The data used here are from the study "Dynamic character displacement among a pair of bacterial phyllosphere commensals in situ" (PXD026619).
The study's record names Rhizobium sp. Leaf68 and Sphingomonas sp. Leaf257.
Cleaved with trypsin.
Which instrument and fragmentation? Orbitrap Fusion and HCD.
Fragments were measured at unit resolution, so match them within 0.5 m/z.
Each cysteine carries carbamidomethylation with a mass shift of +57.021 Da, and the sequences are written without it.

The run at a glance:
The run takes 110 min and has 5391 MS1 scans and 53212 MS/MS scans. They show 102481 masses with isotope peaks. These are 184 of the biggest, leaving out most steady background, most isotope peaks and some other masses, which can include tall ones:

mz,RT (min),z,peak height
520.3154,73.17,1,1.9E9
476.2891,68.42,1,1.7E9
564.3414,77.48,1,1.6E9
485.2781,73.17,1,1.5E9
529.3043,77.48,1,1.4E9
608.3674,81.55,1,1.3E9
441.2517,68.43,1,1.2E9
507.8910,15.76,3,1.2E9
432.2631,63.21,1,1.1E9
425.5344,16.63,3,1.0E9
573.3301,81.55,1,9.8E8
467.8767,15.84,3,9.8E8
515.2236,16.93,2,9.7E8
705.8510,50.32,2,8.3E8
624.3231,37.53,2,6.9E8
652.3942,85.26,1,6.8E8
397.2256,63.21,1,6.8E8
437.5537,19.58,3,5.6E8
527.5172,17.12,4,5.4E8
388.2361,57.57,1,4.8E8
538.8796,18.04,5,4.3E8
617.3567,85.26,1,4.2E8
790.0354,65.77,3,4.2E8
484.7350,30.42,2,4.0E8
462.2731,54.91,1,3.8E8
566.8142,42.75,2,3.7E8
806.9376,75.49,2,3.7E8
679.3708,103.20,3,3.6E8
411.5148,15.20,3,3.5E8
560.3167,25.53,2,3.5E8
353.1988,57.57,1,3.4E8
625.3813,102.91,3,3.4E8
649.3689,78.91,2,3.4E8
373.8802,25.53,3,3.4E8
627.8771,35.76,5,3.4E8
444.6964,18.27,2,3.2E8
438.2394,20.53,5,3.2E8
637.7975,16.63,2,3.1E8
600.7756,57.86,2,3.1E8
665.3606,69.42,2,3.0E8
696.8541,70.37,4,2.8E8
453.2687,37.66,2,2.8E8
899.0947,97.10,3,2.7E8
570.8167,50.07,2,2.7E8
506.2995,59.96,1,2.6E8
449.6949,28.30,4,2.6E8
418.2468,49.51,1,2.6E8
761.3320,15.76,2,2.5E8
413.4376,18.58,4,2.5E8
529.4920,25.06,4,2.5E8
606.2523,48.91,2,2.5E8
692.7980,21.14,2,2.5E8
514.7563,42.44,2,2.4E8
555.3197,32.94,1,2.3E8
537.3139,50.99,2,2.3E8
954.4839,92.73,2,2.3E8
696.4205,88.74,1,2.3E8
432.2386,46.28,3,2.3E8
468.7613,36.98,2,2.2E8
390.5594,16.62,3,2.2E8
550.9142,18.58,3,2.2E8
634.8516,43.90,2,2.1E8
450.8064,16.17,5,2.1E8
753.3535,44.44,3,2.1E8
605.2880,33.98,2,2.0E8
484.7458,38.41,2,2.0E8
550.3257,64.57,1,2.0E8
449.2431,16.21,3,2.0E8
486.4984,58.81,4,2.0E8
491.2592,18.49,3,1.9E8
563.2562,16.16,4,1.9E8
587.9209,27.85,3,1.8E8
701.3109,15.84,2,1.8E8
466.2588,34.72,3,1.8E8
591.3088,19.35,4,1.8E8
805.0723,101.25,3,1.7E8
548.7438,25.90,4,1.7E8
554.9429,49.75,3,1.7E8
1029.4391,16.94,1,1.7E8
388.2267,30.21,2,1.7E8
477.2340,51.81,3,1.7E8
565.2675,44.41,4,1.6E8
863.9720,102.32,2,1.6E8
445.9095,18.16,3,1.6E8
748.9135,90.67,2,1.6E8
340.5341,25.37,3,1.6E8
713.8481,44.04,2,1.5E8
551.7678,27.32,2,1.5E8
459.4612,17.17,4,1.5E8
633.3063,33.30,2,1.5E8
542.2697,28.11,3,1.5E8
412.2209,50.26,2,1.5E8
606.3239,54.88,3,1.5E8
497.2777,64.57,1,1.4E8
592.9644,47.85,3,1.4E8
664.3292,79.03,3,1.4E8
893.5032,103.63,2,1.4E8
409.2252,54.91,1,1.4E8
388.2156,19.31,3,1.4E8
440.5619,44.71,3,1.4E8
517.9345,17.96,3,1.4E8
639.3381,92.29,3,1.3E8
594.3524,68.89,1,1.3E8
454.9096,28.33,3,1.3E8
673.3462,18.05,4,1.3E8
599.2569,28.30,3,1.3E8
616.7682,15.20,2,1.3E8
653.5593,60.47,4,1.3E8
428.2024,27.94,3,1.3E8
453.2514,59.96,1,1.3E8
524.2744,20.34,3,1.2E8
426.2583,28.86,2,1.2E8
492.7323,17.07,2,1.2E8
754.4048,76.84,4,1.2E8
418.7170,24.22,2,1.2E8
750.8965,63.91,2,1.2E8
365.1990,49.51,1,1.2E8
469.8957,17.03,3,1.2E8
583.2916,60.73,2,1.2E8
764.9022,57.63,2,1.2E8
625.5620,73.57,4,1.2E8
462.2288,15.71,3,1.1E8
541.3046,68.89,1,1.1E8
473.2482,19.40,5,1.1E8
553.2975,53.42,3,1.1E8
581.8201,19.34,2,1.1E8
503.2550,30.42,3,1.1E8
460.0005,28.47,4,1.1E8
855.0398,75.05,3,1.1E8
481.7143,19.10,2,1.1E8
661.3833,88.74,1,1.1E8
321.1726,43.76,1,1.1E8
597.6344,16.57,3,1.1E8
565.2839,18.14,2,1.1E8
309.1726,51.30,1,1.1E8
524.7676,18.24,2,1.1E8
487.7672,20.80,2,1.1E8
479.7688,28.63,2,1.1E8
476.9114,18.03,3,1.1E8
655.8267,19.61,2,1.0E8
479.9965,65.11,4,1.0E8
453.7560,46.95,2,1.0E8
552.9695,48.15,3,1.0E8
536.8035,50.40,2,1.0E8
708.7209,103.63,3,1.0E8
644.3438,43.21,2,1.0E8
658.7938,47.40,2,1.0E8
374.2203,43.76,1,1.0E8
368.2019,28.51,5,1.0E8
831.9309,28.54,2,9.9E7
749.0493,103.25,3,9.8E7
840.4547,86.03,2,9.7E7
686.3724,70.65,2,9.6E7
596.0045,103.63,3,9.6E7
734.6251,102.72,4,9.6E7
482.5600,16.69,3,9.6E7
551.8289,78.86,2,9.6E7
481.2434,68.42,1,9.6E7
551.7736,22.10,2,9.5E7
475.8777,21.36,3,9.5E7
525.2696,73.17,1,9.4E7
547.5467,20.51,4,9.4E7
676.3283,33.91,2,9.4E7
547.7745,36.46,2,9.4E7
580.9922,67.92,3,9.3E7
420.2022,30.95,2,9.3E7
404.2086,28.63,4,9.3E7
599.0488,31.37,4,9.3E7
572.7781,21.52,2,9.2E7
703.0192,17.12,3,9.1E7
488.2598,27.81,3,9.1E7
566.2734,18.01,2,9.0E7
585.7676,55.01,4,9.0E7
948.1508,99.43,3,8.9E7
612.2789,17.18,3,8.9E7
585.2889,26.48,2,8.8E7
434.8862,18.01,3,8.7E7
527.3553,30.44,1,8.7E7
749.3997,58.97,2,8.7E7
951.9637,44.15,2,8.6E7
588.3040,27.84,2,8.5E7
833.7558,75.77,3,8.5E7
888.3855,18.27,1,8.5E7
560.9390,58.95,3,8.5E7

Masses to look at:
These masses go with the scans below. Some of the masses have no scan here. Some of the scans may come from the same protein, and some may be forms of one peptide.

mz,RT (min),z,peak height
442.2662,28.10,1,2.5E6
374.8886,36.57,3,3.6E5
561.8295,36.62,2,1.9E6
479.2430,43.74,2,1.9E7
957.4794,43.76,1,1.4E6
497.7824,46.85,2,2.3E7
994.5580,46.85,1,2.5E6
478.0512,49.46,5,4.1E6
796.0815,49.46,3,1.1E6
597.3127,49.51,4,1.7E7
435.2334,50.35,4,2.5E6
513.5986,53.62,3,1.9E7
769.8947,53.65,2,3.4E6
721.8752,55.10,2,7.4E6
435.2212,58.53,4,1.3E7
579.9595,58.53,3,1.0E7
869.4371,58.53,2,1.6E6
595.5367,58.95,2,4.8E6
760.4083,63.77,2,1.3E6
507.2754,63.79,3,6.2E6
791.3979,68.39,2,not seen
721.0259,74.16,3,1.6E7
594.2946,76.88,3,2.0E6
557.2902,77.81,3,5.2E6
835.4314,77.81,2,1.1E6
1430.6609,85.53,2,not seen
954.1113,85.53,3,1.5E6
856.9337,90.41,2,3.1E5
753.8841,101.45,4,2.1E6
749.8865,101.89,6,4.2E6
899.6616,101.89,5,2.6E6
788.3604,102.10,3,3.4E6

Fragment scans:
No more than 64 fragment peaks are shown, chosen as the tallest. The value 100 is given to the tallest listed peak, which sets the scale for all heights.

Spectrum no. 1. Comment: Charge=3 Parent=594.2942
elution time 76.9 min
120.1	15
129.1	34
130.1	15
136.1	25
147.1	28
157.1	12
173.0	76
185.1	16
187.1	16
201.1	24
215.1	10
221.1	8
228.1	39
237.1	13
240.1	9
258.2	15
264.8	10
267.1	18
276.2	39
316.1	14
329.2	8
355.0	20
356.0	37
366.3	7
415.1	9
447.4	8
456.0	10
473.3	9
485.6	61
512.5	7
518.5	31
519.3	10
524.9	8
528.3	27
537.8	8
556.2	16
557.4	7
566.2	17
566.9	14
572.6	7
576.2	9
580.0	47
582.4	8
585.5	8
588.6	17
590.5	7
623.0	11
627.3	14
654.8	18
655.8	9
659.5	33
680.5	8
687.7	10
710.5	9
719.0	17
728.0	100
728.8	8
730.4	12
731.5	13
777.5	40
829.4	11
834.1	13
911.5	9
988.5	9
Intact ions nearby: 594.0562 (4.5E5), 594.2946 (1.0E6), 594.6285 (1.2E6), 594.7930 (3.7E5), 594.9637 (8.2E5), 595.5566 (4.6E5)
Identified fragments:
immonium F: 120.1
y1-H2O: 129.1
immonium Y: 136.1
y1: 147.1
b2: 228.1
y2-H2O: 258.2
y2: 276.2
y5++: 356.0
y11+++: 485.6
precursor-H2O+++: 588.6
y10++: 659.5
b6: 680.5
b11++: 687.7
y5: 710.5
y11++: 728.0
y12++: 777.5
y13++: 834.1
y7: 988.5
Interpretation: [Carbamyl]-ALVHESIYDRFMEK
Reliability: 0.85
Other candidates: something else - 0.15
Protein: Aldehyde dehydrogenase (NS319_00035, A0A147I9R1, Sphingomonas sanguinis)

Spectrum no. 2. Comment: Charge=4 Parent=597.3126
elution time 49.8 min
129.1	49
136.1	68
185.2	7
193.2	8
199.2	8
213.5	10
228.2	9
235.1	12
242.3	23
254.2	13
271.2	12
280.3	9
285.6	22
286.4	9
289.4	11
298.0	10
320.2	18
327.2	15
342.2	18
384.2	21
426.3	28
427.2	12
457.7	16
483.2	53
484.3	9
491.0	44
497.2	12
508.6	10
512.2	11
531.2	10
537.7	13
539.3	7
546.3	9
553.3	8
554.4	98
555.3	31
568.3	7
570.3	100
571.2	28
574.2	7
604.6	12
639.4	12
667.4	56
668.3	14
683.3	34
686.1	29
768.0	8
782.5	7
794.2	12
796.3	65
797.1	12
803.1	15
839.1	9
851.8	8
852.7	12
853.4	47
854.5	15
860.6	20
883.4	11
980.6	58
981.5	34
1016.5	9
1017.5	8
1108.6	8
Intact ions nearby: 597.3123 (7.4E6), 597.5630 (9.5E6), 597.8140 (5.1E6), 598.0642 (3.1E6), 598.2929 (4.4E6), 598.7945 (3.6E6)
Identified fragments:
immonium Y: 136.1
y4++: 242.3
b2-NH3: 254.2
b2: 271.2
y5++: 285.6
y6++: 342.2
y3: 426.3
y12+++: 457.7
y4: 483.2
y4 M+1: 484.3
y9++: 491.0
b4: 497.2
y13+++: 512.2
y14+++: 531.2
y5-NH3: 553.3
b5: 554.4
b5 M+1: 555.3
y5: 570.3
y5 M+1: 571.2
y15+++: 574.2
y11++: 604.6
b6: 667.4
b6 M+1: 668.3
y6: 683.3
y12++: 686.1
y7: 782.5
y14++ or b7: 796.3
b14++: 803.1
b15++: 852.7
b8: 853.4
b8 M+1: 854.5
y15++: 860.6
y8: 883.4
y9: 980.6
y9 M+1: 981.5
b9: 1016.5
y10: 1108.6
Interpretation: NRPEGLEGYYVKPTVLSGHNR
Reliability: 0.99
Protein: a variant or close relative of Aldehyde dehydrogenase (NS319_00035, A0A147I9R1, Sphingomonas sanguinis)

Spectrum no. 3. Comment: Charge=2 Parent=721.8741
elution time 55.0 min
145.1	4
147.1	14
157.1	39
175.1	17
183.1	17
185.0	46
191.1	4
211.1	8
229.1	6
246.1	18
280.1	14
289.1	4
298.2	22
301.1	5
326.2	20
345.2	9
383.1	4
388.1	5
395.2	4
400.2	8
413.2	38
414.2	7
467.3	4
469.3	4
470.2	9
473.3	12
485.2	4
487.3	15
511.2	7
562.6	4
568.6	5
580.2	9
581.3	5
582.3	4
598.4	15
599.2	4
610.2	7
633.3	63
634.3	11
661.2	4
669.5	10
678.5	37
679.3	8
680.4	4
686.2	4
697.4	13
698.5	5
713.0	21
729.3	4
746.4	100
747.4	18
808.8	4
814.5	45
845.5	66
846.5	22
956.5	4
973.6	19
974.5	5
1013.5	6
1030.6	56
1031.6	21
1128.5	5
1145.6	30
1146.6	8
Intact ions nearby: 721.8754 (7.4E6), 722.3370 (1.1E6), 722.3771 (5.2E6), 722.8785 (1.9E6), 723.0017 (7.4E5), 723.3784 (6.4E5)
Identified fragments:
a2: 157.1
y1: 175.1
b2: 185.0
y2-NH3: 229.1
y2: 246.1
b3-H2O: 280.1
b3: 298.2
y3: 345.2
b4-H2O: 395.2
b4: 413.2
b4 M+1: 414.2
b5: 470.2
y4: 473.3
y8++: 487.3
b6-H2O: 580.2
b6: 598.4
b6 M+1: 599.2
y5: 633.3
y5 M+1: 634.3
y12-H2O++: 669.5
y12++: 678.5
b7: 697.4
b7 M+1: 698.5
precursor-H2O++: 713.0
y6-NH3: 729.3
y6: 746.4
y6 M+1: 747.4
y7: 845.5
y7 M+1: 846.5
y8-NH3: 956.5
y8: 973.6
y8 M+1: 974.5
y9-NH3: 1013.5
y9: 1030.6
y9 M+1: 1031.6
y10-NH3: 1128.5
y10: 1145.6
y10 M+1: 1146.6
Interpretation: SPIDGQVICQVAR
Reliability: 0.99
Protein: Aldehyde dehydrogenase (NS319_00035, A0A147I9R1, Sphingomonas sanguinis)

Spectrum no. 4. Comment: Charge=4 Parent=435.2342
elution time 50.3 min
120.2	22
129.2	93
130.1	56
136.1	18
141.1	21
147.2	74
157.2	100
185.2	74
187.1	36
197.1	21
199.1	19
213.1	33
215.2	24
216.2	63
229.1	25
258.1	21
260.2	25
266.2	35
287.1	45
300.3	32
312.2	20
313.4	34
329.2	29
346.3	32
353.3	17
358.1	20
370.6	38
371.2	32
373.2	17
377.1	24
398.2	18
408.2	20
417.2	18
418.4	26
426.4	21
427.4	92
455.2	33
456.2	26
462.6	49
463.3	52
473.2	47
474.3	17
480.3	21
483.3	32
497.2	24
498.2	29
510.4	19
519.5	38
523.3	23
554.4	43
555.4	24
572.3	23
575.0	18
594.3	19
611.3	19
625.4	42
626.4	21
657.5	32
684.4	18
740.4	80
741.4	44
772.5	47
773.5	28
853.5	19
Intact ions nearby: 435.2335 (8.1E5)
Identified fragments:
y1-H2O: 129.2
y1: 147.2
b2-NH3: 199.1
b2: 216.2
b3: 287.1
y6++: 313.4
y3-NH3: 329.2
y3: 346.3
b4: 358.1
y8-H2O++: 418.4
y8++: 427.4
y9++: 462.6
b5: 473.2
b5 M+1: 474.3
y4: 483.3
y10++: 519.5
y5: 554.4
b6: 572.3
y11-H2O++: 575.0
y6: 625.4
y6 M+1: 626.4
y7: 740.4
y7 M+1: 741.4
y8: 853.5
Interpretation: SQAADVELALDAAHKAK
Reliability: 0.99
Protein: Aldehyde dehydrogenase (NS319_00035, A0A147I9R1, Sphingomonas sanguinis)

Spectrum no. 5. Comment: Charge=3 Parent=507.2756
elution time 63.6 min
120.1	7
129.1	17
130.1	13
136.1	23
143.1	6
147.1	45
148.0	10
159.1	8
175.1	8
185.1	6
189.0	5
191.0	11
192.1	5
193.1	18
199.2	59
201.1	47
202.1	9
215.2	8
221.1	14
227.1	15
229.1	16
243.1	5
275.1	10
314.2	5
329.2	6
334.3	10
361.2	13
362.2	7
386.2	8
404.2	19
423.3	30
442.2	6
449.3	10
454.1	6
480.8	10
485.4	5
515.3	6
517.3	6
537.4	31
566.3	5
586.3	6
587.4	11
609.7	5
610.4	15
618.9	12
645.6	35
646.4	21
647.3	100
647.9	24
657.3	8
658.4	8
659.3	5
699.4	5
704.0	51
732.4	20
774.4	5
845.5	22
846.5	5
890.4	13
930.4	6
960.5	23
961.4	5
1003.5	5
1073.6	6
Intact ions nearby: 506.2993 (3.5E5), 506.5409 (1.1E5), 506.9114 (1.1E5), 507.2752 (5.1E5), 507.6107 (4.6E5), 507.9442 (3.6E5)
Identified fragments:
y1-H2O: 129.1
immonium Y: 136.1
y1: 147.1
a2: 199.2
y2-NH3: 201.1
b2: 227.1
y3: 275.1
y4: 404.2
y8++ or b8++: 423.3
y9++: 480.8
y10++: 537.4
y11++: 618.9
y12++: 647.3
y6-NH3 or b6-NH3: 658.4
y13++: 704.0
y7: 732.4
y8 or b8: 845.5
y9: 960.5
y9 M+1: 961.4
y10: 1073.6
Interpretation: ILGYLDIGRDEGAK
Reliability: 0.99
Protein: Aldehyde dehydrogenase (NS319_00035, A0A147I9R1, Sphingomonas sanguinis)

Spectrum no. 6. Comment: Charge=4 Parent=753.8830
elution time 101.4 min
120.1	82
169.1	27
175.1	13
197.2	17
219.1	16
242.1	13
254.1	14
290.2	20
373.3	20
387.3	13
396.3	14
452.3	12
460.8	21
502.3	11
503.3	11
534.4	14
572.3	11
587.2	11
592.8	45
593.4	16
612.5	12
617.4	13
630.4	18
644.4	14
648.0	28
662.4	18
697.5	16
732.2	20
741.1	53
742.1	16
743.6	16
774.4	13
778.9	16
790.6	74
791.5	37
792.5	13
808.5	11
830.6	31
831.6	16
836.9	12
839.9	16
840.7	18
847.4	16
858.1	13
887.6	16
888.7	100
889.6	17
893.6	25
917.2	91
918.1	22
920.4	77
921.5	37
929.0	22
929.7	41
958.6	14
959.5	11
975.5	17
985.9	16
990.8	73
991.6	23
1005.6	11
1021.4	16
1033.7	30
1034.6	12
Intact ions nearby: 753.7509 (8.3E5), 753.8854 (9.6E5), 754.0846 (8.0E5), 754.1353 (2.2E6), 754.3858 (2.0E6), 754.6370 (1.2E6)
Identified fragments:
immonium F: 120.1
y1: 175.1
b3: 387.3
b6++: 396.3
b7++: 460.8
b4: 534.4
y16+++: 592.8
y10++: 612.5
y5: 617.4
b5-H2O: 644.4
y11++: 648.0
b5: 662.4
y12++: 697.5
y13++: 741.1
b6-NH3: 774.4
y14++: 790.6
y15++: 839.9
y7: 847.4
y16++: 888.7
y17++: 917.2
b7: 920.4
b7 M+1: 921.5
y8: 975.5
y18++: 990.8
b8: 1033.7
b8 M+1: 1034.6
Interpretation: MRVFQEEIFGPVVSVATFKDDEEALR
Reliability: 0.99
Protein: Aldehyde dehydrogenase (NS319_00035, A0A147I9R1, Sphingomonas sanguinis)

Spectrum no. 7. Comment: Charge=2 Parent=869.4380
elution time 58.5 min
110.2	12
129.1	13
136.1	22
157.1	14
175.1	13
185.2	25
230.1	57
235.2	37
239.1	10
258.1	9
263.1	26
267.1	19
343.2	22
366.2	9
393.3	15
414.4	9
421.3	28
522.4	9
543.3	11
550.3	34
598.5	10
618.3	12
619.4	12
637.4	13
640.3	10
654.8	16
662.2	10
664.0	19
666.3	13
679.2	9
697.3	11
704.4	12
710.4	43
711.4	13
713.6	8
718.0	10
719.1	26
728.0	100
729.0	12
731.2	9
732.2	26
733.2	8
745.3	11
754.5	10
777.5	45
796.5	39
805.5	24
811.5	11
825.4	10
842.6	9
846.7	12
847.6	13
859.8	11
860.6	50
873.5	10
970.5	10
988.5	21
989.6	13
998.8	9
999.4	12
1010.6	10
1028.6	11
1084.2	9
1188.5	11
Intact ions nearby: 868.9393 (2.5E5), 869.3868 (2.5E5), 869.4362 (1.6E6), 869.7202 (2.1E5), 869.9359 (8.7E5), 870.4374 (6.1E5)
Against scan 1, this peptide measures about 43.00 Da lighter. Shared peaks include that scan's y5, y7, y11++ and y12++. Moved by the same mass: scan 1's b2 to 185.2, b6 to 637.4.
Identified fragments:
immonium H: 110.2
y1-H2O: 129.1
immonium Y: 136.1
a2: 157.1
b2: 185.2
a4: 393.3
b4: 421.3
a5: 522.4
b5: 550.3
b6: 637.4
y5: 710.4
y5 M+1: 711.4
y11++: 728.0
y12++: 777.5
b13++: 796.5
y6: 825.4
precursor-H2O++: 860.6
y7-H2O: 970.5
y7: 988.5
y7 M+1: 989.6
b9-H2O: 1010.6
b9: 1028.6
y9: 1188.5
Interpretation: ALVHESIYDRFMEK
Reliability: 0.99
Protein: Aldehyde dehydrogenase (NS319_00035, A0A147I9R1, Sphingomonas sanguinis)

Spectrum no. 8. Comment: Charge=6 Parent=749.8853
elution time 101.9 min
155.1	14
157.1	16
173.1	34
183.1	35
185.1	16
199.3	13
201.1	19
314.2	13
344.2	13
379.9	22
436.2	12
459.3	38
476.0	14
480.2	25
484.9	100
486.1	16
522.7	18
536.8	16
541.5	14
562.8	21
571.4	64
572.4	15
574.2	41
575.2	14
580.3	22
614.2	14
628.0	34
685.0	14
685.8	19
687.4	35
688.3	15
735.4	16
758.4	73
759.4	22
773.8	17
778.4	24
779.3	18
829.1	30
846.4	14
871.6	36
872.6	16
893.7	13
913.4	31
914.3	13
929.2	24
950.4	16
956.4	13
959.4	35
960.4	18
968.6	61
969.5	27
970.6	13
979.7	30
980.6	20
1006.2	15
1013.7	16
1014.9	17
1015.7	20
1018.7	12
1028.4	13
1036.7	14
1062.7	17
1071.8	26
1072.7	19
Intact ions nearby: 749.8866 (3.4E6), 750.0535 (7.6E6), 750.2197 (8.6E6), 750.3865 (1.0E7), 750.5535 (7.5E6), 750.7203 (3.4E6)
Identified fragments:
y1-H2O or a2: 157.1
b2: 185.1
y5++: 344.2
y6++: 379.9
y3: 459.3
b8++: 480.2
y8++: 484.9
b9++: 536.8
y9++: 541.5
y4: 574.2
y4 M+1: 575.2
b10++: 580.3
y5: 687.4
y5 M+1: 688.3
y6: 758.4
y6 M+1: 759.4
y7: 871.6
y7 M+1: 872.6
y24+++ or y16++: 913.4
b8: 959.4
b8 M+1: 960.4
y8: 968.6
y8 M+1: 969.5
y18++: 1018.7
Interpretation: IADRMEENLSLLATAETWDNGKPIRETTAADLPLAIDHFR
Reliability: 0.90
Protein: a variant or close relative of Aldehyde dehydrogenase (NS319_00035, A0A147I9R1, Sphingomonas sanguinis)

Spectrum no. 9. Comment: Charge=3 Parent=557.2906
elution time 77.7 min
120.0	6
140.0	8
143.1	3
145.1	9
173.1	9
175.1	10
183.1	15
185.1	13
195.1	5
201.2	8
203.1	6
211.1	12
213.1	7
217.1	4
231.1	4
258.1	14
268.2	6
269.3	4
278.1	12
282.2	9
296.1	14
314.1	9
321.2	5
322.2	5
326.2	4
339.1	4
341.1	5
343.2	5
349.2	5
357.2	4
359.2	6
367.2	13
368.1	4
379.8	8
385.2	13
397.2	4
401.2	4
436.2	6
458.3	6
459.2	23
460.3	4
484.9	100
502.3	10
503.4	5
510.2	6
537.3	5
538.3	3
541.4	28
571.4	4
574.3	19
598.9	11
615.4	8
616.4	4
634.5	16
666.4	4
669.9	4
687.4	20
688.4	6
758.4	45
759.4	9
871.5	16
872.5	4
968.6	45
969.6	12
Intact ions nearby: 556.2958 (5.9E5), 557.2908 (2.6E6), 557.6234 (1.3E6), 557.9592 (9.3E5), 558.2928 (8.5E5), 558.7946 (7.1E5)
Against scan 8, this peptide measures about 2824.42 Da lighter. Shared peaks include scan 8's y4, y5, y6, y6++, y7, y8, y8++ and y9++.
Identified fragments:
immonium F: 120.0
y1: 175.1
a2: 203.1
b2-H2O: 213.1
b2: 231.1
b3-H2O: 314.1
y2: 322.2
y6++: 379.8
b4-H2O: 385.2
y7++: 436.2
y3: 459.2
y3 M+1: 460.3
y8++: 484.9
y9++: 541.4
y4: 574.3
y10++: 598.9
y11++: 634.5
y12++: 669.9
y5: 687.4
y5 M+1: 688.4
y6: 758.4
y6 M+1: 759.4
y7: 871.5
y7 M+1: 872.5
y8: 968.6
y8 M+1: 969.6
Interpretation: ETTAADLPLAIDHFR
Reliability: 0.99
Protein: Aldehyde dehydrogenase (NS319_00035, A0A147I9R1, Sphingomonas sanguinis)

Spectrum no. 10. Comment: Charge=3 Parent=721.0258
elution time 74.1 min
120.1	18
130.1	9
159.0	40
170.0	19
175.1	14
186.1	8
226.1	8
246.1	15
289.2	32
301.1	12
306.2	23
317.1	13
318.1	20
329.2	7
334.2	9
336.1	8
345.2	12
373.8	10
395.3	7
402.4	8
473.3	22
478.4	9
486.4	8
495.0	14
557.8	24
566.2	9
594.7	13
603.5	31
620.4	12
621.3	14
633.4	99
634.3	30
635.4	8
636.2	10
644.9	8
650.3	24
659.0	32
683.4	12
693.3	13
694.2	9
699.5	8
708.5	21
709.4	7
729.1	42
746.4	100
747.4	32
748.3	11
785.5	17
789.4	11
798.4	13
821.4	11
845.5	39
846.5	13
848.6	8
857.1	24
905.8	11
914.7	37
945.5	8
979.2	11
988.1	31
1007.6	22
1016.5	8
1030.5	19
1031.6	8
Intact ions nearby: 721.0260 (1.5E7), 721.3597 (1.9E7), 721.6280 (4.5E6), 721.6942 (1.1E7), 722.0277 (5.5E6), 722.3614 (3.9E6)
Compared with scan 3, this peptide measures about 718.32 Da heavier. The peaks in common include scan 3's y1, y2, y3, y4, y5, y6, y7 and y9. Shifted by that mass: that scan's b3 to 1016.5 (b8 here).
Identified fragments:
immonium F: 120.1
immonium W: 159.0
y1: 175.1
y2: 246.1
a2: 306.2
b2: 334.2
y3: 345.2
y6++: 373.8
y4: 473.3
b9++: 566.2
b10++: 594.7
y5: 633.4
y5 M+1: 634.3
b11++: 659.0
b12-H2O++: 699.5
b12++: 708.5
y6: 746.4
y6 M+1: 747.4
b6-NH3: 789.4
y7: 845.5
y7 M+1: 846.5
y15++: 857.1
y16++: 914.7
y17++: 988.1
b8: 1016.5
y9: 1030.5
y9 M+1: 1031.6
Interpretation: WFDNRSPIDGQVICQVAR
Reliability: 0.99
Protein: Aldehyde dehydrogenase (NS319_00035, A0A147I9R1, Sphingomonas sanguinis)

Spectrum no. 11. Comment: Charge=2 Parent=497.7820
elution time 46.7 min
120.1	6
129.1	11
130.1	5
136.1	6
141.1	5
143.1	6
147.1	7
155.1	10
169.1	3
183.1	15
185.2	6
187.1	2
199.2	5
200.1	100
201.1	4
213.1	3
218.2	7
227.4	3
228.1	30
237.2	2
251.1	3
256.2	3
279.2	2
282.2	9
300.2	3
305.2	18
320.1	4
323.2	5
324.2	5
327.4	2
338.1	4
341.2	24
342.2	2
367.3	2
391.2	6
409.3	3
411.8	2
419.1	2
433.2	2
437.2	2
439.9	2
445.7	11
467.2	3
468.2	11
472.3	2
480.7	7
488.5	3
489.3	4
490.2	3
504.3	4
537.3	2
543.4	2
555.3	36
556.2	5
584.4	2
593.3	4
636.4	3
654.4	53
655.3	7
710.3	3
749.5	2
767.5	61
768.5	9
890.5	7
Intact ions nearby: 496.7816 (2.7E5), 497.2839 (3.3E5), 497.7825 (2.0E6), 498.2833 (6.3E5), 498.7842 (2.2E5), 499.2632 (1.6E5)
Identified fragments:
y1-H2O: 129.1
immonium Y: 136.1
y1: 147.1
a2: 200.1
y2: 218.2
b2: 228.1
y3: 305.2
b3-H2O: 323.2
b3: 341.2
y4: 468.2
y5-H2O: 537.3
y5: 555.3
y5 M+1: 556.2
y6-H2O: 636.4
y6: 654.4
y6 M+1: 655.3
y7: 767.5
y7 M+1: 768.5
Interpretation: NLLVSYSAK
Reliability: 0.99
Protein: a variant or close relative of Aldehyde dehydrogenase (NS319_00035, A0A147I9R1, Sphingomonas sanguinis)

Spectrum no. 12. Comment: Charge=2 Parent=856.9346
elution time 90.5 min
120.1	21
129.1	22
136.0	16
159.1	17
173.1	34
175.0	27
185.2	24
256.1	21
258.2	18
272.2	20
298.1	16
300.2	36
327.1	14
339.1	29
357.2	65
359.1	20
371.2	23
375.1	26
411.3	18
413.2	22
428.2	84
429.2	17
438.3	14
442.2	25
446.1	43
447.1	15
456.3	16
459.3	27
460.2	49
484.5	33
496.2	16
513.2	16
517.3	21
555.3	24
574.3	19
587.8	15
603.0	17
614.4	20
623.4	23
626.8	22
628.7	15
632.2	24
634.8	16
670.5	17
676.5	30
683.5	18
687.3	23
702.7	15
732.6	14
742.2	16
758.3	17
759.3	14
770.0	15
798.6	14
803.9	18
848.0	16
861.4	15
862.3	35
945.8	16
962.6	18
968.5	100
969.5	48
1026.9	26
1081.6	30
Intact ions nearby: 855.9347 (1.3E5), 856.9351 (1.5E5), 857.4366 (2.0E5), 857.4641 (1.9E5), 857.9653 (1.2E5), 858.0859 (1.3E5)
Compared with scan 9, the neutral mass is about 43.00 Da heavier. Recurring here: that scan's y1, y3, y4, y5, y6, y8 and y8++.
Identified fragments:
immonium F: 120.1
b1: 173.1
y1: 175.0
b2-H2O: 256.1
b3-H2O: 357.2
b3: 375.1
b4-H2O: 428.2
b4-H2O M+1: 429.2
y3-NH3: 442.2
b4: 446.1
b4 M+1: 447.1
y3: 459.3
y8++: 484.5
b5: 517.3
y4: 574.3
b6: 632.2
y5: 687.3
y6: 758.3
precursor-H2O++: 848.0
y8: 968.5
y8 M+1: 969.5
y9: 1081.6
Interpretation: [Carbamyl]-ETTAADLPLAIDHFR
Reliability: 0.90
Protein: Aldehyde dehydrogenase (NS319_00035, A0A147I9R1, Sphingomonas sanguinis)

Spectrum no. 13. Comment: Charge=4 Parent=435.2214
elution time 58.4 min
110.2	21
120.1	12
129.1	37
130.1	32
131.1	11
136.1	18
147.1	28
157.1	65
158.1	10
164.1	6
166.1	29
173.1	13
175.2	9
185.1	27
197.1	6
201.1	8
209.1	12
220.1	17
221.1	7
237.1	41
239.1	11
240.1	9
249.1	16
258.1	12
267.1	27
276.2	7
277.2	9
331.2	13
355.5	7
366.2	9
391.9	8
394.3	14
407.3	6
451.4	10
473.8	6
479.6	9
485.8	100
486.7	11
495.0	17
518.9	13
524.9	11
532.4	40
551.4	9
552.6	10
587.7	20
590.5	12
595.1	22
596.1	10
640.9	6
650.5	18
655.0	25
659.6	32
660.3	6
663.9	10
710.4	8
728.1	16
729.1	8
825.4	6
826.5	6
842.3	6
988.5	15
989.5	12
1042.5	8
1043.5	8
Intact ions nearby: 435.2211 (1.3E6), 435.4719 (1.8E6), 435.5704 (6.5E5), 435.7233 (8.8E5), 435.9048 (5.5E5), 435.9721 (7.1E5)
Same neutral mass as scan 7, in a different charge state and at about the same time. Recurring here: that scan's b2, y5, y6, y7 and y11++.
Identified fragments:
immonium H: 110.2
immonium F: 120.1
y1-H2O: 129.1
immonium Y: 136.1
y1: 147.1
a2: 157.1
b2: 185.1
y2-H2O: 258.1
y2: 276.2
y3: 407.3
y11+++: 485.8
y7++: 495.0
y12+++: 518.9
b5-H2O: 532.4
y8++: 551.4
y9++: 595.1
y10++: 659.6
y5: 710.4
y11++: 728.1
y6: 825.4
y7: 988.5
y7 M+1: 989.5
Interpretation: ALVHESIYDRFMEK
Reliability: 0.99
Protein: Aldehyde dehydrogenase (NS319_00035, A0A147I9R1, Sphingomonas sanguinis)

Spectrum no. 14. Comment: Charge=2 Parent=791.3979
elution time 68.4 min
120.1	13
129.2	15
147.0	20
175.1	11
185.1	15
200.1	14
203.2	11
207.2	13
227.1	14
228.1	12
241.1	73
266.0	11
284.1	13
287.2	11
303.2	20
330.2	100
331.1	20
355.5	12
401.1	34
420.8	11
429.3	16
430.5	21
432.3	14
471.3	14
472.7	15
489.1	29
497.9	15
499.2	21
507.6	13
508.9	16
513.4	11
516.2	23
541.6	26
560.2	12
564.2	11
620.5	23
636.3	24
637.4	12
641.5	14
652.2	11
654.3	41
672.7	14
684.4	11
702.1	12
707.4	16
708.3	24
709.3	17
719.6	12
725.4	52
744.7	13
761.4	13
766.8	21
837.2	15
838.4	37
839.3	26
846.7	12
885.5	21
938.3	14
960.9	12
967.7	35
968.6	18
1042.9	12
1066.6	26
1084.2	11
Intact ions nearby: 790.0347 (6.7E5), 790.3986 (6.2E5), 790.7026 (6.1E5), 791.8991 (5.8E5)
Identified fragments:
y1-H2O: 129.2
y1: 147.0
b2-H2O: 241.1
y2: 284.1
b3: 330.2
b4: 401.1
b5-NH3: 499.2
b5: 516.2
y6-H2O: 636.3
y6: 654.3
y7-H2O: 707.4
y7: 725.4
y8: 838.4
y8 M+1: 839.3
y9: 967.7
y9 M+1: 968.6
y10: 1066.6
Interpretation: [Carbamyl]-SQAADVELALDAAHK
Reliability: 0.90
Protein: Aldehyde dehydrogenase (NS319_00035, A0A147I9R1, Sphingomonas sanguinis)

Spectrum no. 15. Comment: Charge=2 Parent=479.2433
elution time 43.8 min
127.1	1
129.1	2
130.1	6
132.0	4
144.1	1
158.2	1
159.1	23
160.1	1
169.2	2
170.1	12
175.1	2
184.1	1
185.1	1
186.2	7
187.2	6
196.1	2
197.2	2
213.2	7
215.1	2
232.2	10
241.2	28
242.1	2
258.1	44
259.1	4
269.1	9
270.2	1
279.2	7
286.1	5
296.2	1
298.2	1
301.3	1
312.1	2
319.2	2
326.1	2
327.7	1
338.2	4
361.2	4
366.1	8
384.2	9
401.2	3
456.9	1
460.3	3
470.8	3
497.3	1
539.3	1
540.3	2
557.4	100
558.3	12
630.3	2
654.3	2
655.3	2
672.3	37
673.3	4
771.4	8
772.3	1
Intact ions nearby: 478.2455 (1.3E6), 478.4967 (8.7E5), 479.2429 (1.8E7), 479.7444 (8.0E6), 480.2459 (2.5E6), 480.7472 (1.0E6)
Identified fragments:
y1: 175.1
y2: 232.2
a2: 258.1
b2-NH3: 269.1
y5++: 279.2
b2: 286.1
y3: 361.2
b3-NH3: 384.2
b3: 401.2
y4: 460.3
y5-NH3: 540.3
y5: 557.4
y5 M+1: 558.3
y6: 672.3
y6 M+1: 673.3
y7: 771.4
y7 M+1: 772.3
Interpretation: WVDPVEGR
Reliability: 0.99
Protein: a variant or close relative of Aldehyde dehydrogenase (NS319_00035, A0A147I9R1, Sphingomonas sanguinis)

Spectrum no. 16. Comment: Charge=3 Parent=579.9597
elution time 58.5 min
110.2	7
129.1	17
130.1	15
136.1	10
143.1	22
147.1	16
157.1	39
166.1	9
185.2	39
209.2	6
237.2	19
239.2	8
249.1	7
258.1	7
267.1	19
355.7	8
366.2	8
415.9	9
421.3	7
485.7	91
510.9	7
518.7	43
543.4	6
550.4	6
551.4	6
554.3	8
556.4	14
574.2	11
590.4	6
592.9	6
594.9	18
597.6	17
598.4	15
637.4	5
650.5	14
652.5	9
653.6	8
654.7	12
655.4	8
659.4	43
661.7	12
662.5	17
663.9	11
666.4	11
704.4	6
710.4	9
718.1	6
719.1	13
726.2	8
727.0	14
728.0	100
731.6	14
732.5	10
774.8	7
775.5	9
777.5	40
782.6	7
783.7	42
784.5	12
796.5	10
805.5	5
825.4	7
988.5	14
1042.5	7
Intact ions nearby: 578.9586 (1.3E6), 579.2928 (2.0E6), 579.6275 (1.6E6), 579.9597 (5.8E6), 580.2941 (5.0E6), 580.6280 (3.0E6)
The same neutral mass as scan 13, at another charge and at about the same time. The peaks in common include that scan's y1, y5, y6, y7, y9++, y10++, y11++ and y12+++.
Identified fragments:
immonium H: 110.2
y1-H2O: 129.1
immonium Y: 136.1
y1: 147.1
a2: 157.1
b2: 185.2
y2-H2O: 258.1
y5++: 355.7
b4: 421.3
y11+++ or y7-H2O++: 485.7
y12+++: 518.7
b5: 550.4
y4: 554.3
y13+++: 556.4
precursor-H2O+++: 574.2
b10++: 592.9
y9++: 594.9
b6: 637.4
y10-H2O++: 650.5
y10++: 659.4
b11++: 666.4
y5: 710.4
y11++: 728.0
y12++: 777.5
b13++: 796.5
y6: 825.4
y7: 988.5
Interpretation: ALVHESIYDRFMEK
Reliability: 0.99
Protein: Aldehyde dehydrogenase (NS319_00035, A0A147I9R1, Sphingomonas sanguinis)

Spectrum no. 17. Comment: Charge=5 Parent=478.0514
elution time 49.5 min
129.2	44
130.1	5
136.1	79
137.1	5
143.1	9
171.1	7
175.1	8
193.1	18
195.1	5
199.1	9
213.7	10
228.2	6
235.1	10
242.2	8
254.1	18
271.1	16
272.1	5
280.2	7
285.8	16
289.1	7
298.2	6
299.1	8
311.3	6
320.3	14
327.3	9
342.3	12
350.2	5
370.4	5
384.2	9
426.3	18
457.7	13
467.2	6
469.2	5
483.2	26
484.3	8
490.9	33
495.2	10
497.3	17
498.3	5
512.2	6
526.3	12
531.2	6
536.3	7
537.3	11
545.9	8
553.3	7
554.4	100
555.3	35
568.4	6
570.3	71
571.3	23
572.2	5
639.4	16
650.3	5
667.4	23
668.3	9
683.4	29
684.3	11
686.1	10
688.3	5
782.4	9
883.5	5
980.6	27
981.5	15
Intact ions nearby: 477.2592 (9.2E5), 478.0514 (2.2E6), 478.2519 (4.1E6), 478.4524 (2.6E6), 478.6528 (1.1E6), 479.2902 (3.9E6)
Same neutral mass as scan 2, in a different charge state and at about the same time. Shared peaks include scan 2's y6, y6++, y7, y8, y9, y9++, y12++ and y12+++.
Identified fragments:
immonium Y: 136.1
y1: 175.1
y3++: 213.7
y4++: 242.2
b2-NH3: 254.1
b2: 271.1
y5++: 285.8
y2: 289.1
y6++: 342.3
b3-H2O: 350.2
y3: 426.3
y12+++: 457.7
y4: 483.2
y4 M+1: 484.3
y9++: 490.9
b4: 497.3
b4 M+1: 498.3
a5: 526.3
b5-H2O: 536.3
b5-NH3: 537.3
y10-H2O++: 545.9
y5-NH3: 553.3
b5: 554.4
b5 M+1: 555.3
y5: 570.3
y5 M+1: 571.3
a6: 639.4
b6-NH3: 650.3
b6: 667.4
b6 M+1: 668.3
y6: 683.4
y6 M+1: 684.3
y12++: 686.1
y7: 782.4
y8: 883.5
y9: 980.6
y9 M+1: 981.5
Interpretation: NRPEGLEGYYVKPTVLSGHNR
Reliability: 0.99
Protein: a variant or close relative of Aldehyde dehydrogenase (NS319_00035, A0A147I9R1, Sphingomonas sanguinis)

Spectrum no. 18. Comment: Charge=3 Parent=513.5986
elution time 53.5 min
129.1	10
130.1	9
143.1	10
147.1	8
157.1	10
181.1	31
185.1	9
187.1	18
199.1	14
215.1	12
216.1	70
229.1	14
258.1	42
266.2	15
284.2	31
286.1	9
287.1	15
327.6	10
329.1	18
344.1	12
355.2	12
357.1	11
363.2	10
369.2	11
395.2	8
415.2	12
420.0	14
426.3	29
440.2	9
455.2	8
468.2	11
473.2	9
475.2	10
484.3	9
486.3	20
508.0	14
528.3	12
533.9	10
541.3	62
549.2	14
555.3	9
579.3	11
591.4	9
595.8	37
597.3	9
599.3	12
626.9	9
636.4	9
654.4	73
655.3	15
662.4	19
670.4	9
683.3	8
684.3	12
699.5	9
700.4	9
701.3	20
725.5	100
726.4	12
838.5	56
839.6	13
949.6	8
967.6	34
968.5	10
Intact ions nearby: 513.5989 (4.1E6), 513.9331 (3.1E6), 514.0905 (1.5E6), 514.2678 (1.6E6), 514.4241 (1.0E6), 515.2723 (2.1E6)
Compared with scan 14, the neutral mass is about 43.01 Da lighter. The peaks in common include scan 14's y1, y2, y6, y7, y8 and y9. Moved by the same mass: scan 14's b3 to 287.1, b5 to 473.2.
Identified fragments:
y1-H2O: 129.1
y1: 147.1
b2-NH3: 199.1
b2: 216.1
y2-H2O: 266.2
y2: 284.2
b3: 287.1
y3: 355.2
y7++: 363.2
y8++: 420.0
y4: 426.3
b5-H2O: 455.2
b5: 473.2
y9++: 484.3
y10++: 533.9
y5: 541.3
b6-NH3: 555.3
y11++: 591.4
y12++: 626.9
y6-H2O: 636.4
y6: 654.4
y6 M+1: 655.3
y13++: 662.4
b7-H2O: 683.3
b7: 701.3
y7: 725.5
y8: 838.5
y8 M+1: 839.6
y9: 967.6
y9 M+1: 968.5
Interpretation: SQAADVELALDAAHK
Reliability: 0.99
Protein: Aldehyde dehydrogenase (NS319_00035, A0A147I9R1, Sphingomonas sanguinis)

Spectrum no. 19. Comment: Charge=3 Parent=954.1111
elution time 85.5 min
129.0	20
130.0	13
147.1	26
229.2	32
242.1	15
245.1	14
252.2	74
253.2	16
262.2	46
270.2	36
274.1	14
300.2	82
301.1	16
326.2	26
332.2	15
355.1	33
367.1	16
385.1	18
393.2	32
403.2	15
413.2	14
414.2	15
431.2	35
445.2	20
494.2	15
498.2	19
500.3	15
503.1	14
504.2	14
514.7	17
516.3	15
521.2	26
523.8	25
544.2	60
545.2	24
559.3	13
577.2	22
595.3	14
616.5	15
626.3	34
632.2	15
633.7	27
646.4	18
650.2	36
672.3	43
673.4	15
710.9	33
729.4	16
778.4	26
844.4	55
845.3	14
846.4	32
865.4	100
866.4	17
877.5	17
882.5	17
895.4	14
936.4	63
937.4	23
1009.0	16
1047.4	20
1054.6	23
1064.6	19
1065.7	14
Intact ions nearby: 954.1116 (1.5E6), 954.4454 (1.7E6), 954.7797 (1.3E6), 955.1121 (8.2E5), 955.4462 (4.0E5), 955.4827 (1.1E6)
Identified fragments:
y1: 147.1
b2: 229.2
y2-NH3: 245.1
y2: 262.2
b3: 300.2
y3: 393.2
b4-H2O: 413.2
b4: 431.2
a5: 516.3
y4: 521.2
b5: 544.2
b5 M+1: 545.2
y5-H2O: 632.2
y12++: 646.4
y5: 650.2
b6: 672.3
b6 M+1: 673.4
b14-H2O++: 710.9
b7: 729.4
y6: 778.4
b8: 844.4
b8 M+1: 845.3
y16++: 846.4
y7: 865.4
y7 M+1: 866.4
y8: 936.4
y8 M+1: 937.4
y19++: 1009.0
y9-NH3: 1047.4
b10: 1054.6
y9: 1064.6
y9 M+1: 1065.7
Interpretation: VEAMIQGDPLDPATMVGAQASQEQMDK
Reliability: 0.99
Protein: Aldehyde dehydrogenase (NS319_00035, A0A147I9R1, Sphingomonas sanguinis)

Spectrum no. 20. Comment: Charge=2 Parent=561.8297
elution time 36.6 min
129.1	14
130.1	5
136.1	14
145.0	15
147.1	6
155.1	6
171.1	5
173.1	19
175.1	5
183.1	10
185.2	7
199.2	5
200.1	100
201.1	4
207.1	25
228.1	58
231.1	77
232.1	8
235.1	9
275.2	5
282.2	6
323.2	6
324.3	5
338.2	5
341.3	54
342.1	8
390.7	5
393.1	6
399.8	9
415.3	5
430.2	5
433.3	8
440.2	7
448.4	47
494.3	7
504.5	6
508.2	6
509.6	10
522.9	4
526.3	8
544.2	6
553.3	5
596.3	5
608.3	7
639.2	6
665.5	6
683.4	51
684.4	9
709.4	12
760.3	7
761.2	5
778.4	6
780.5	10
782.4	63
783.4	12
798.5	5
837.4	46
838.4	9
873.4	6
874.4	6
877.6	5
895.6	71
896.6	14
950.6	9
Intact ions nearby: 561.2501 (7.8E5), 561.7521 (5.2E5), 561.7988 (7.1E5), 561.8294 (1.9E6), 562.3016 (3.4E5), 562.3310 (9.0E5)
Relative to scan 11, the neutral mass is about 128.10 Da heavier. Shared peaks include scan 11's b2, b3 and y1. Moved by the same mass: scan 11's y3 to 433.3 (y4 here), y4 to 596.3 (y5 here), y5 to 683.4 (y6 here), y6 to 782.4 (y7 here), y7 to 895.6 (y8 here).
Identified fragments:
y1-H2O: 129.1
immonium Y: 136.1
y1: 147.1
a2: 200.1
b2: 228.1
y2: 275.2
b3-H2O: 323.2
b3: 341.3
y4-H2O: 415.3
y4: 433.3
y8++: 448.4
y5: 596.3
y6: 683.4
y6 M+1: 684.4
b7-NH3: 760.3
y7: 782.4
y7 M+1: 783.4
y8-H2O: 877.6
y8: 895.6
y8 M+1: 896.6
Interpretation: NLLVSYSAKK
Reliability: 0.99
Protein: a variant or close relative of Aldehyde dehydrogenase (NS319_00035, A0A147I9R1, Sphingomonas sanguinis)

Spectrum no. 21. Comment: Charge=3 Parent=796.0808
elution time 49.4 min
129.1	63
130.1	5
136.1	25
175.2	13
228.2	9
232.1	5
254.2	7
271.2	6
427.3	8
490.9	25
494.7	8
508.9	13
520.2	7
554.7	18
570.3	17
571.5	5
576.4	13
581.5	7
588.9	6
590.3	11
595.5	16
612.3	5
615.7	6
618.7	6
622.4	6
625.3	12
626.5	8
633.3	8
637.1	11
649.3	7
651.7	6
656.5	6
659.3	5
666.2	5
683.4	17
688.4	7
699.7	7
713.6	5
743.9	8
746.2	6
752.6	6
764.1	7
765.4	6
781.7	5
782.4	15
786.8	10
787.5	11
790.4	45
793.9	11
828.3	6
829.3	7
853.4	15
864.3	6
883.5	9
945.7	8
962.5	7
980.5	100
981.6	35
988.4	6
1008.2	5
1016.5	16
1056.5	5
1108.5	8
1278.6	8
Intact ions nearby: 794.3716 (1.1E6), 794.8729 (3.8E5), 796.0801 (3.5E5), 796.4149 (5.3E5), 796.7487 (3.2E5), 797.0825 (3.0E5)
The same neutral mass as scan 17, at another charge and at about the same time. Shared peaks include scan 17's y1, y5, y6, y7, y8, y9 and y9++.
Identified fragments:
immonium Y: 136.1
y1: 175.2
b2-NH3: 254.2
b8++: 427.3
y9++: 490.9
b9++: 508.9
y10++: 554.7
y5: 570.3
y5 M+1: 571.5
b10++: 590.3
y11-H2O++: 595.5
b6-H2O: 649.3
y6-NH3: 666.2
y6: 683.4
y7-NH3: 765.4
y7: 782.4
precursor-H2O+++: 790.4
b14-H2O++: 793.9
b8: 853.4
y8: 883.5
y17++: 945.7
y9-H2O: 962.5
y9: 980.5
y9 M+1: 981.6
b9: 1016.5
y10: 1108.5
b11: 1278.6
Interpretation: NRPEGLEGYYVKPTVLSGHNR
Reliability: 0.99
Protein: a variant or close relative of Aldehyde dehydrogenase (NS319_00035, A0A147I9R1, Sphingomonas sanguinis)

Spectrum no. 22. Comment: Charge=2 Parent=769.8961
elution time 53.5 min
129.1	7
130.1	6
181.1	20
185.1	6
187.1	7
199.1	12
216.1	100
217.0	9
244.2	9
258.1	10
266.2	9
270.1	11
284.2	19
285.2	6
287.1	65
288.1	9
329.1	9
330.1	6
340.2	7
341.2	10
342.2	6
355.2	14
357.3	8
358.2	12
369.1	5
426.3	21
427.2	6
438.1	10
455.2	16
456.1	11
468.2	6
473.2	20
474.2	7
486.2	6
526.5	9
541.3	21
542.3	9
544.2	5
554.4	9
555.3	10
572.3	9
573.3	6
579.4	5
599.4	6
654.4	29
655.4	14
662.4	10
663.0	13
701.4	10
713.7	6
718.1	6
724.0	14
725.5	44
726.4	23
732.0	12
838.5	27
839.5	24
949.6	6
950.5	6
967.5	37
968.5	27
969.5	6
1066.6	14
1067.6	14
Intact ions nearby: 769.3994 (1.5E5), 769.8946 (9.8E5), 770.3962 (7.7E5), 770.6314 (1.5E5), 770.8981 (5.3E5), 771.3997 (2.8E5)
Same neutral mass as scan 18, at another charge and at about the same time. Recurring here: scan 18's y3, y4, y5, y6, y7, y8, y9 and y13++.
Identified fragments:
y1-H2O: 129.1
b2-NH3: 199.1
b2: 216.1
y2-H2O: 266.2
b3-NH3: 270.1
y2: 284.2
b3: 287.1
b4-H2O: 340.2
b4-NH3: 341.2
y3: 355.2
b4: 358.2
y4: 426.3
y4 M+1: 427.2
b5-H2O: 455.2
b5: 473.2
b5 M+1: 474.2
y5: 541.3
y5 M+1: 542.3
a6: 544.2
b6-H2O: 554.4
b6-NH3: 555.3
b6: 572.3
y6: 654.4
y6 M+1: 655.4
y13++: 662.4
b7: 701.4
y7: 725.5
y8: 838.5
y9-H2O: 949.6
y9-NH3: 950.5
y9: 967.5
y9 M+1: 968.5
y10: 1066.6
Interpretation: SQAADVELALDAAHK
Reliability: 0.99
Protein: Aldehyde dehydrogenase (NS319_00035, A0A147I9R1, Sphingomonas sanguinis)

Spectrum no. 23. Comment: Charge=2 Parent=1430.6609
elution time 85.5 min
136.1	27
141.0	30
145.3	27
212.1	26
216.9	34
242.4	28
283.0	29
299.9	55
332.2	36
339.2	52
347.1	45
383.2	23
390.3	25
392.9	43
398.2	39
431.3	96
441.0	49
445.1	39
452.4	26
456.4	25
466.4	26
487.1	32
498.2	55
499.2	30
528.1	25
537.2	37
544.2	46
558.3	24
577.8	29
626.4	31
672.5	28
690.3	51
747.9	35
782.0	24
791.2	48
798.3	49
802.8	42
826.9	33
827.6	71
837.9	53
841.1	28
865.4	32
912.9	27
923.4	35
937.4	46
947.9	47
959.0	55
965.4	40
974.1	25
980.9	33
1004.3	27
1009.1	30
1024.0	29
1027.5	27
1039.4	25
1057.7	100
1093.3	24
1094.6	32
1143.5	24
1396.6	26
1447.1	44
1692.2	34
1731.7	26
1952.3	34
Same neutral mass as scan 19, in a different charge state and at about the same time. Shared peaks include that scan's b3, b4, b5, y3, y7 and y19++.
Identified fragments:
b2-NH3: 212.1
b3-NH3: 283.0
b3: 299.9
y3: 392.9
b4: 431.3
b5: 544.2
y15++: 798.3
y7: 865.4
b9-H2O: 923.4
y19++: 1009.1
Interpretation: VEAMIQGDPLDPATMVGAQASQEQMDK
Reliability: 0.90
Protein: Aldehyde dehydrogenase (NS319_00035, A0A147I9R1, Sphingomonas sanguinis)

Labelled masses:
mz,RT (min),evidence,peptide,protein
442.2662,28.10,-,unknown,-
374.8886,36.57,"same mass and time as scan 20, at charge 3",NLLVSYSAKK,a variant or close relative of Aldehyde dehydrogenase (A0A147I9R1)
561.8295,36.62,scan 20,NLLVSYSAKK,a variant or close relative of Aldehyde dehydrogenase (A0A147I9R1)
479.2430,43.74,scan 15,WVDPVEGR,a variant or close relative of Aldehyde dehydrogenase (A0A147I9R1)
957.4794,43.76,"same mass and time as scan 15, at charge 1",WVDPVEGR,a variant or close relative of Aldehyde dehydrogenase (A0A147I9R1)
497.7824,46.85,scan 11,NLLVSYSAK,a variant or close relative of Aldehyde dehydrogenase (A0A147I9R1)
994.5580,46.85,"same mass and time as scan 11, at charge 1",NLLVSYSAK,a variant or close relative of Aldehyde dehydrogenase (A0A147I9R1)
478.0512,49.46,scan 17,NRPEGLEGYYVKPTVLSGHNR,a variant or close relative of Aldehyde dehydrogenase (A0A147I9R1)
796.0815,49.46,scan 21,NRPEGLEGYYVKPTVLSGHNR,a variant or close relative of Aldehyde dehydrogenase (A0A147I9R1)
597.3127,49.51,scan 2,NRPEGLEGYYVKPTVLSGHNR,a variant or close relative of Aldehyde dehydrogenase (A0A147I9R1)
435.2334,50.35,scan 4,SQAADVELALDAAHKAK,Aldehyde dehydrogenase (A0A147I9R1)
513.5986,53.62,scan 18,SQAADVELALDAAHK,Aldehyde dehydrogenase (A0A147I9R1)
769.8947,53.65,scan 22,SQAADVELALDAAHK,Aldehyde dehydrogenase (A0A147I9R1)
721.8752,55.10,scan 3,SPIDGQVICQVAR,Aldehyde dehydrogenase (A0A147I9R1)
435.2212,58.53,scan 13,ALVHESIYDRFMEK,Aldehyde dehydrogenase (A0A147I9R1)
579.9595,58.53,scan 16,ALVHESIYDRFMEK,Aldehyde dehydrogenase (A0A147I9R1)
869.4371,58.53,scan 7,ALVHESIYDRFMEK,Aldehyde dehydrogenase (A0A147I9R1)
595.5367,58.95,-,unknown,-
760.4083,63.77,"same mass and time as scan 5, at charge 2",ILGYLDIGRDEGAK,Aldehyde dehydrogenase (A0A147I9R1)
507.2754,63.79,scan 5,ILGYLDIGRDEGAK,Aldehyde dehydrogenase (A0A147I9R1)
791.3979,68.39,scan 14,[Carbamyl]-SQAADVELALDAAHK,Aldehyde dehydrogenase (A0A147I9R1)
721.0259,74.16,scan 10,WFDNRSPIDGQVICQVAR,Aldehyde dehydrogenase (A0A147I9R1)
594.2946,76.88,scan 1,[Carbamyl]-ALVHESIYDRFMEK,Aldehyde dehydrogenase (A0A147I9R1)
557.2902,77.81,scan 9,ETTAADLPLAIDHFR,Aldehyde dehydrogenase (A0A147I9R1)
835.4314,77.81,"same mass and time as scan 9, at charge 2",ETTAADLPLAIDHFR,Aldehyde dehydrogenase (A0A147I9R1)
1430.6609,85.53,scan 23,VEAMIQGDPLDPATMVGAQASQEQMDK,Aldehyde dehydrogenase (A0A147I9R1)
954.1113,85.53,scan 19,VEAMIQGDPLDPATMVGAQASQEQMDK,Aldehyde dehydrogenase (A0A147I9R1)
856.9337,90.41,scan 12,[Carbamyl]-ETTAADLPLAIDHFR,Aldehyde dehydrogenase (A0A147I9R1)
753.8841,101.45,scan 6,MRVFQEEIFGPVVSVATFKDDEEALR,Aldehyde dehydrogenase (A0A147I9R1)
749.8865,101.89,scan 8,IADRMEENLSLLATAETWDNGKPIRETTAADLPLAIDHFR,a variant or close relative of Aldehyde dehydrogenase (A0A147I9R1)
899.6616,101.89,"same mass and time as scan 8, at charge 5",IADRMEENLSLLATAETWDNGKPIRETTAADLPLAIDHFR,a variant or close relative of Aldehyde dehydrogenase (A0A147I9R1)
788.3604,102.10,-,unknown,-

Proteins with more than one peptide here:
- Scans 1, 2, 3, 4, 5, 6, 7, 8, 9, 10, 11, 12, 13, 14, 15, 16, 17, 18, 19, 20, 21, 22 and 23: 14 peptides of Aldehyde dehydrogenase (NS319_00035, A0A147I9R1, Sphingomonas sanguinis) or of its close relatives.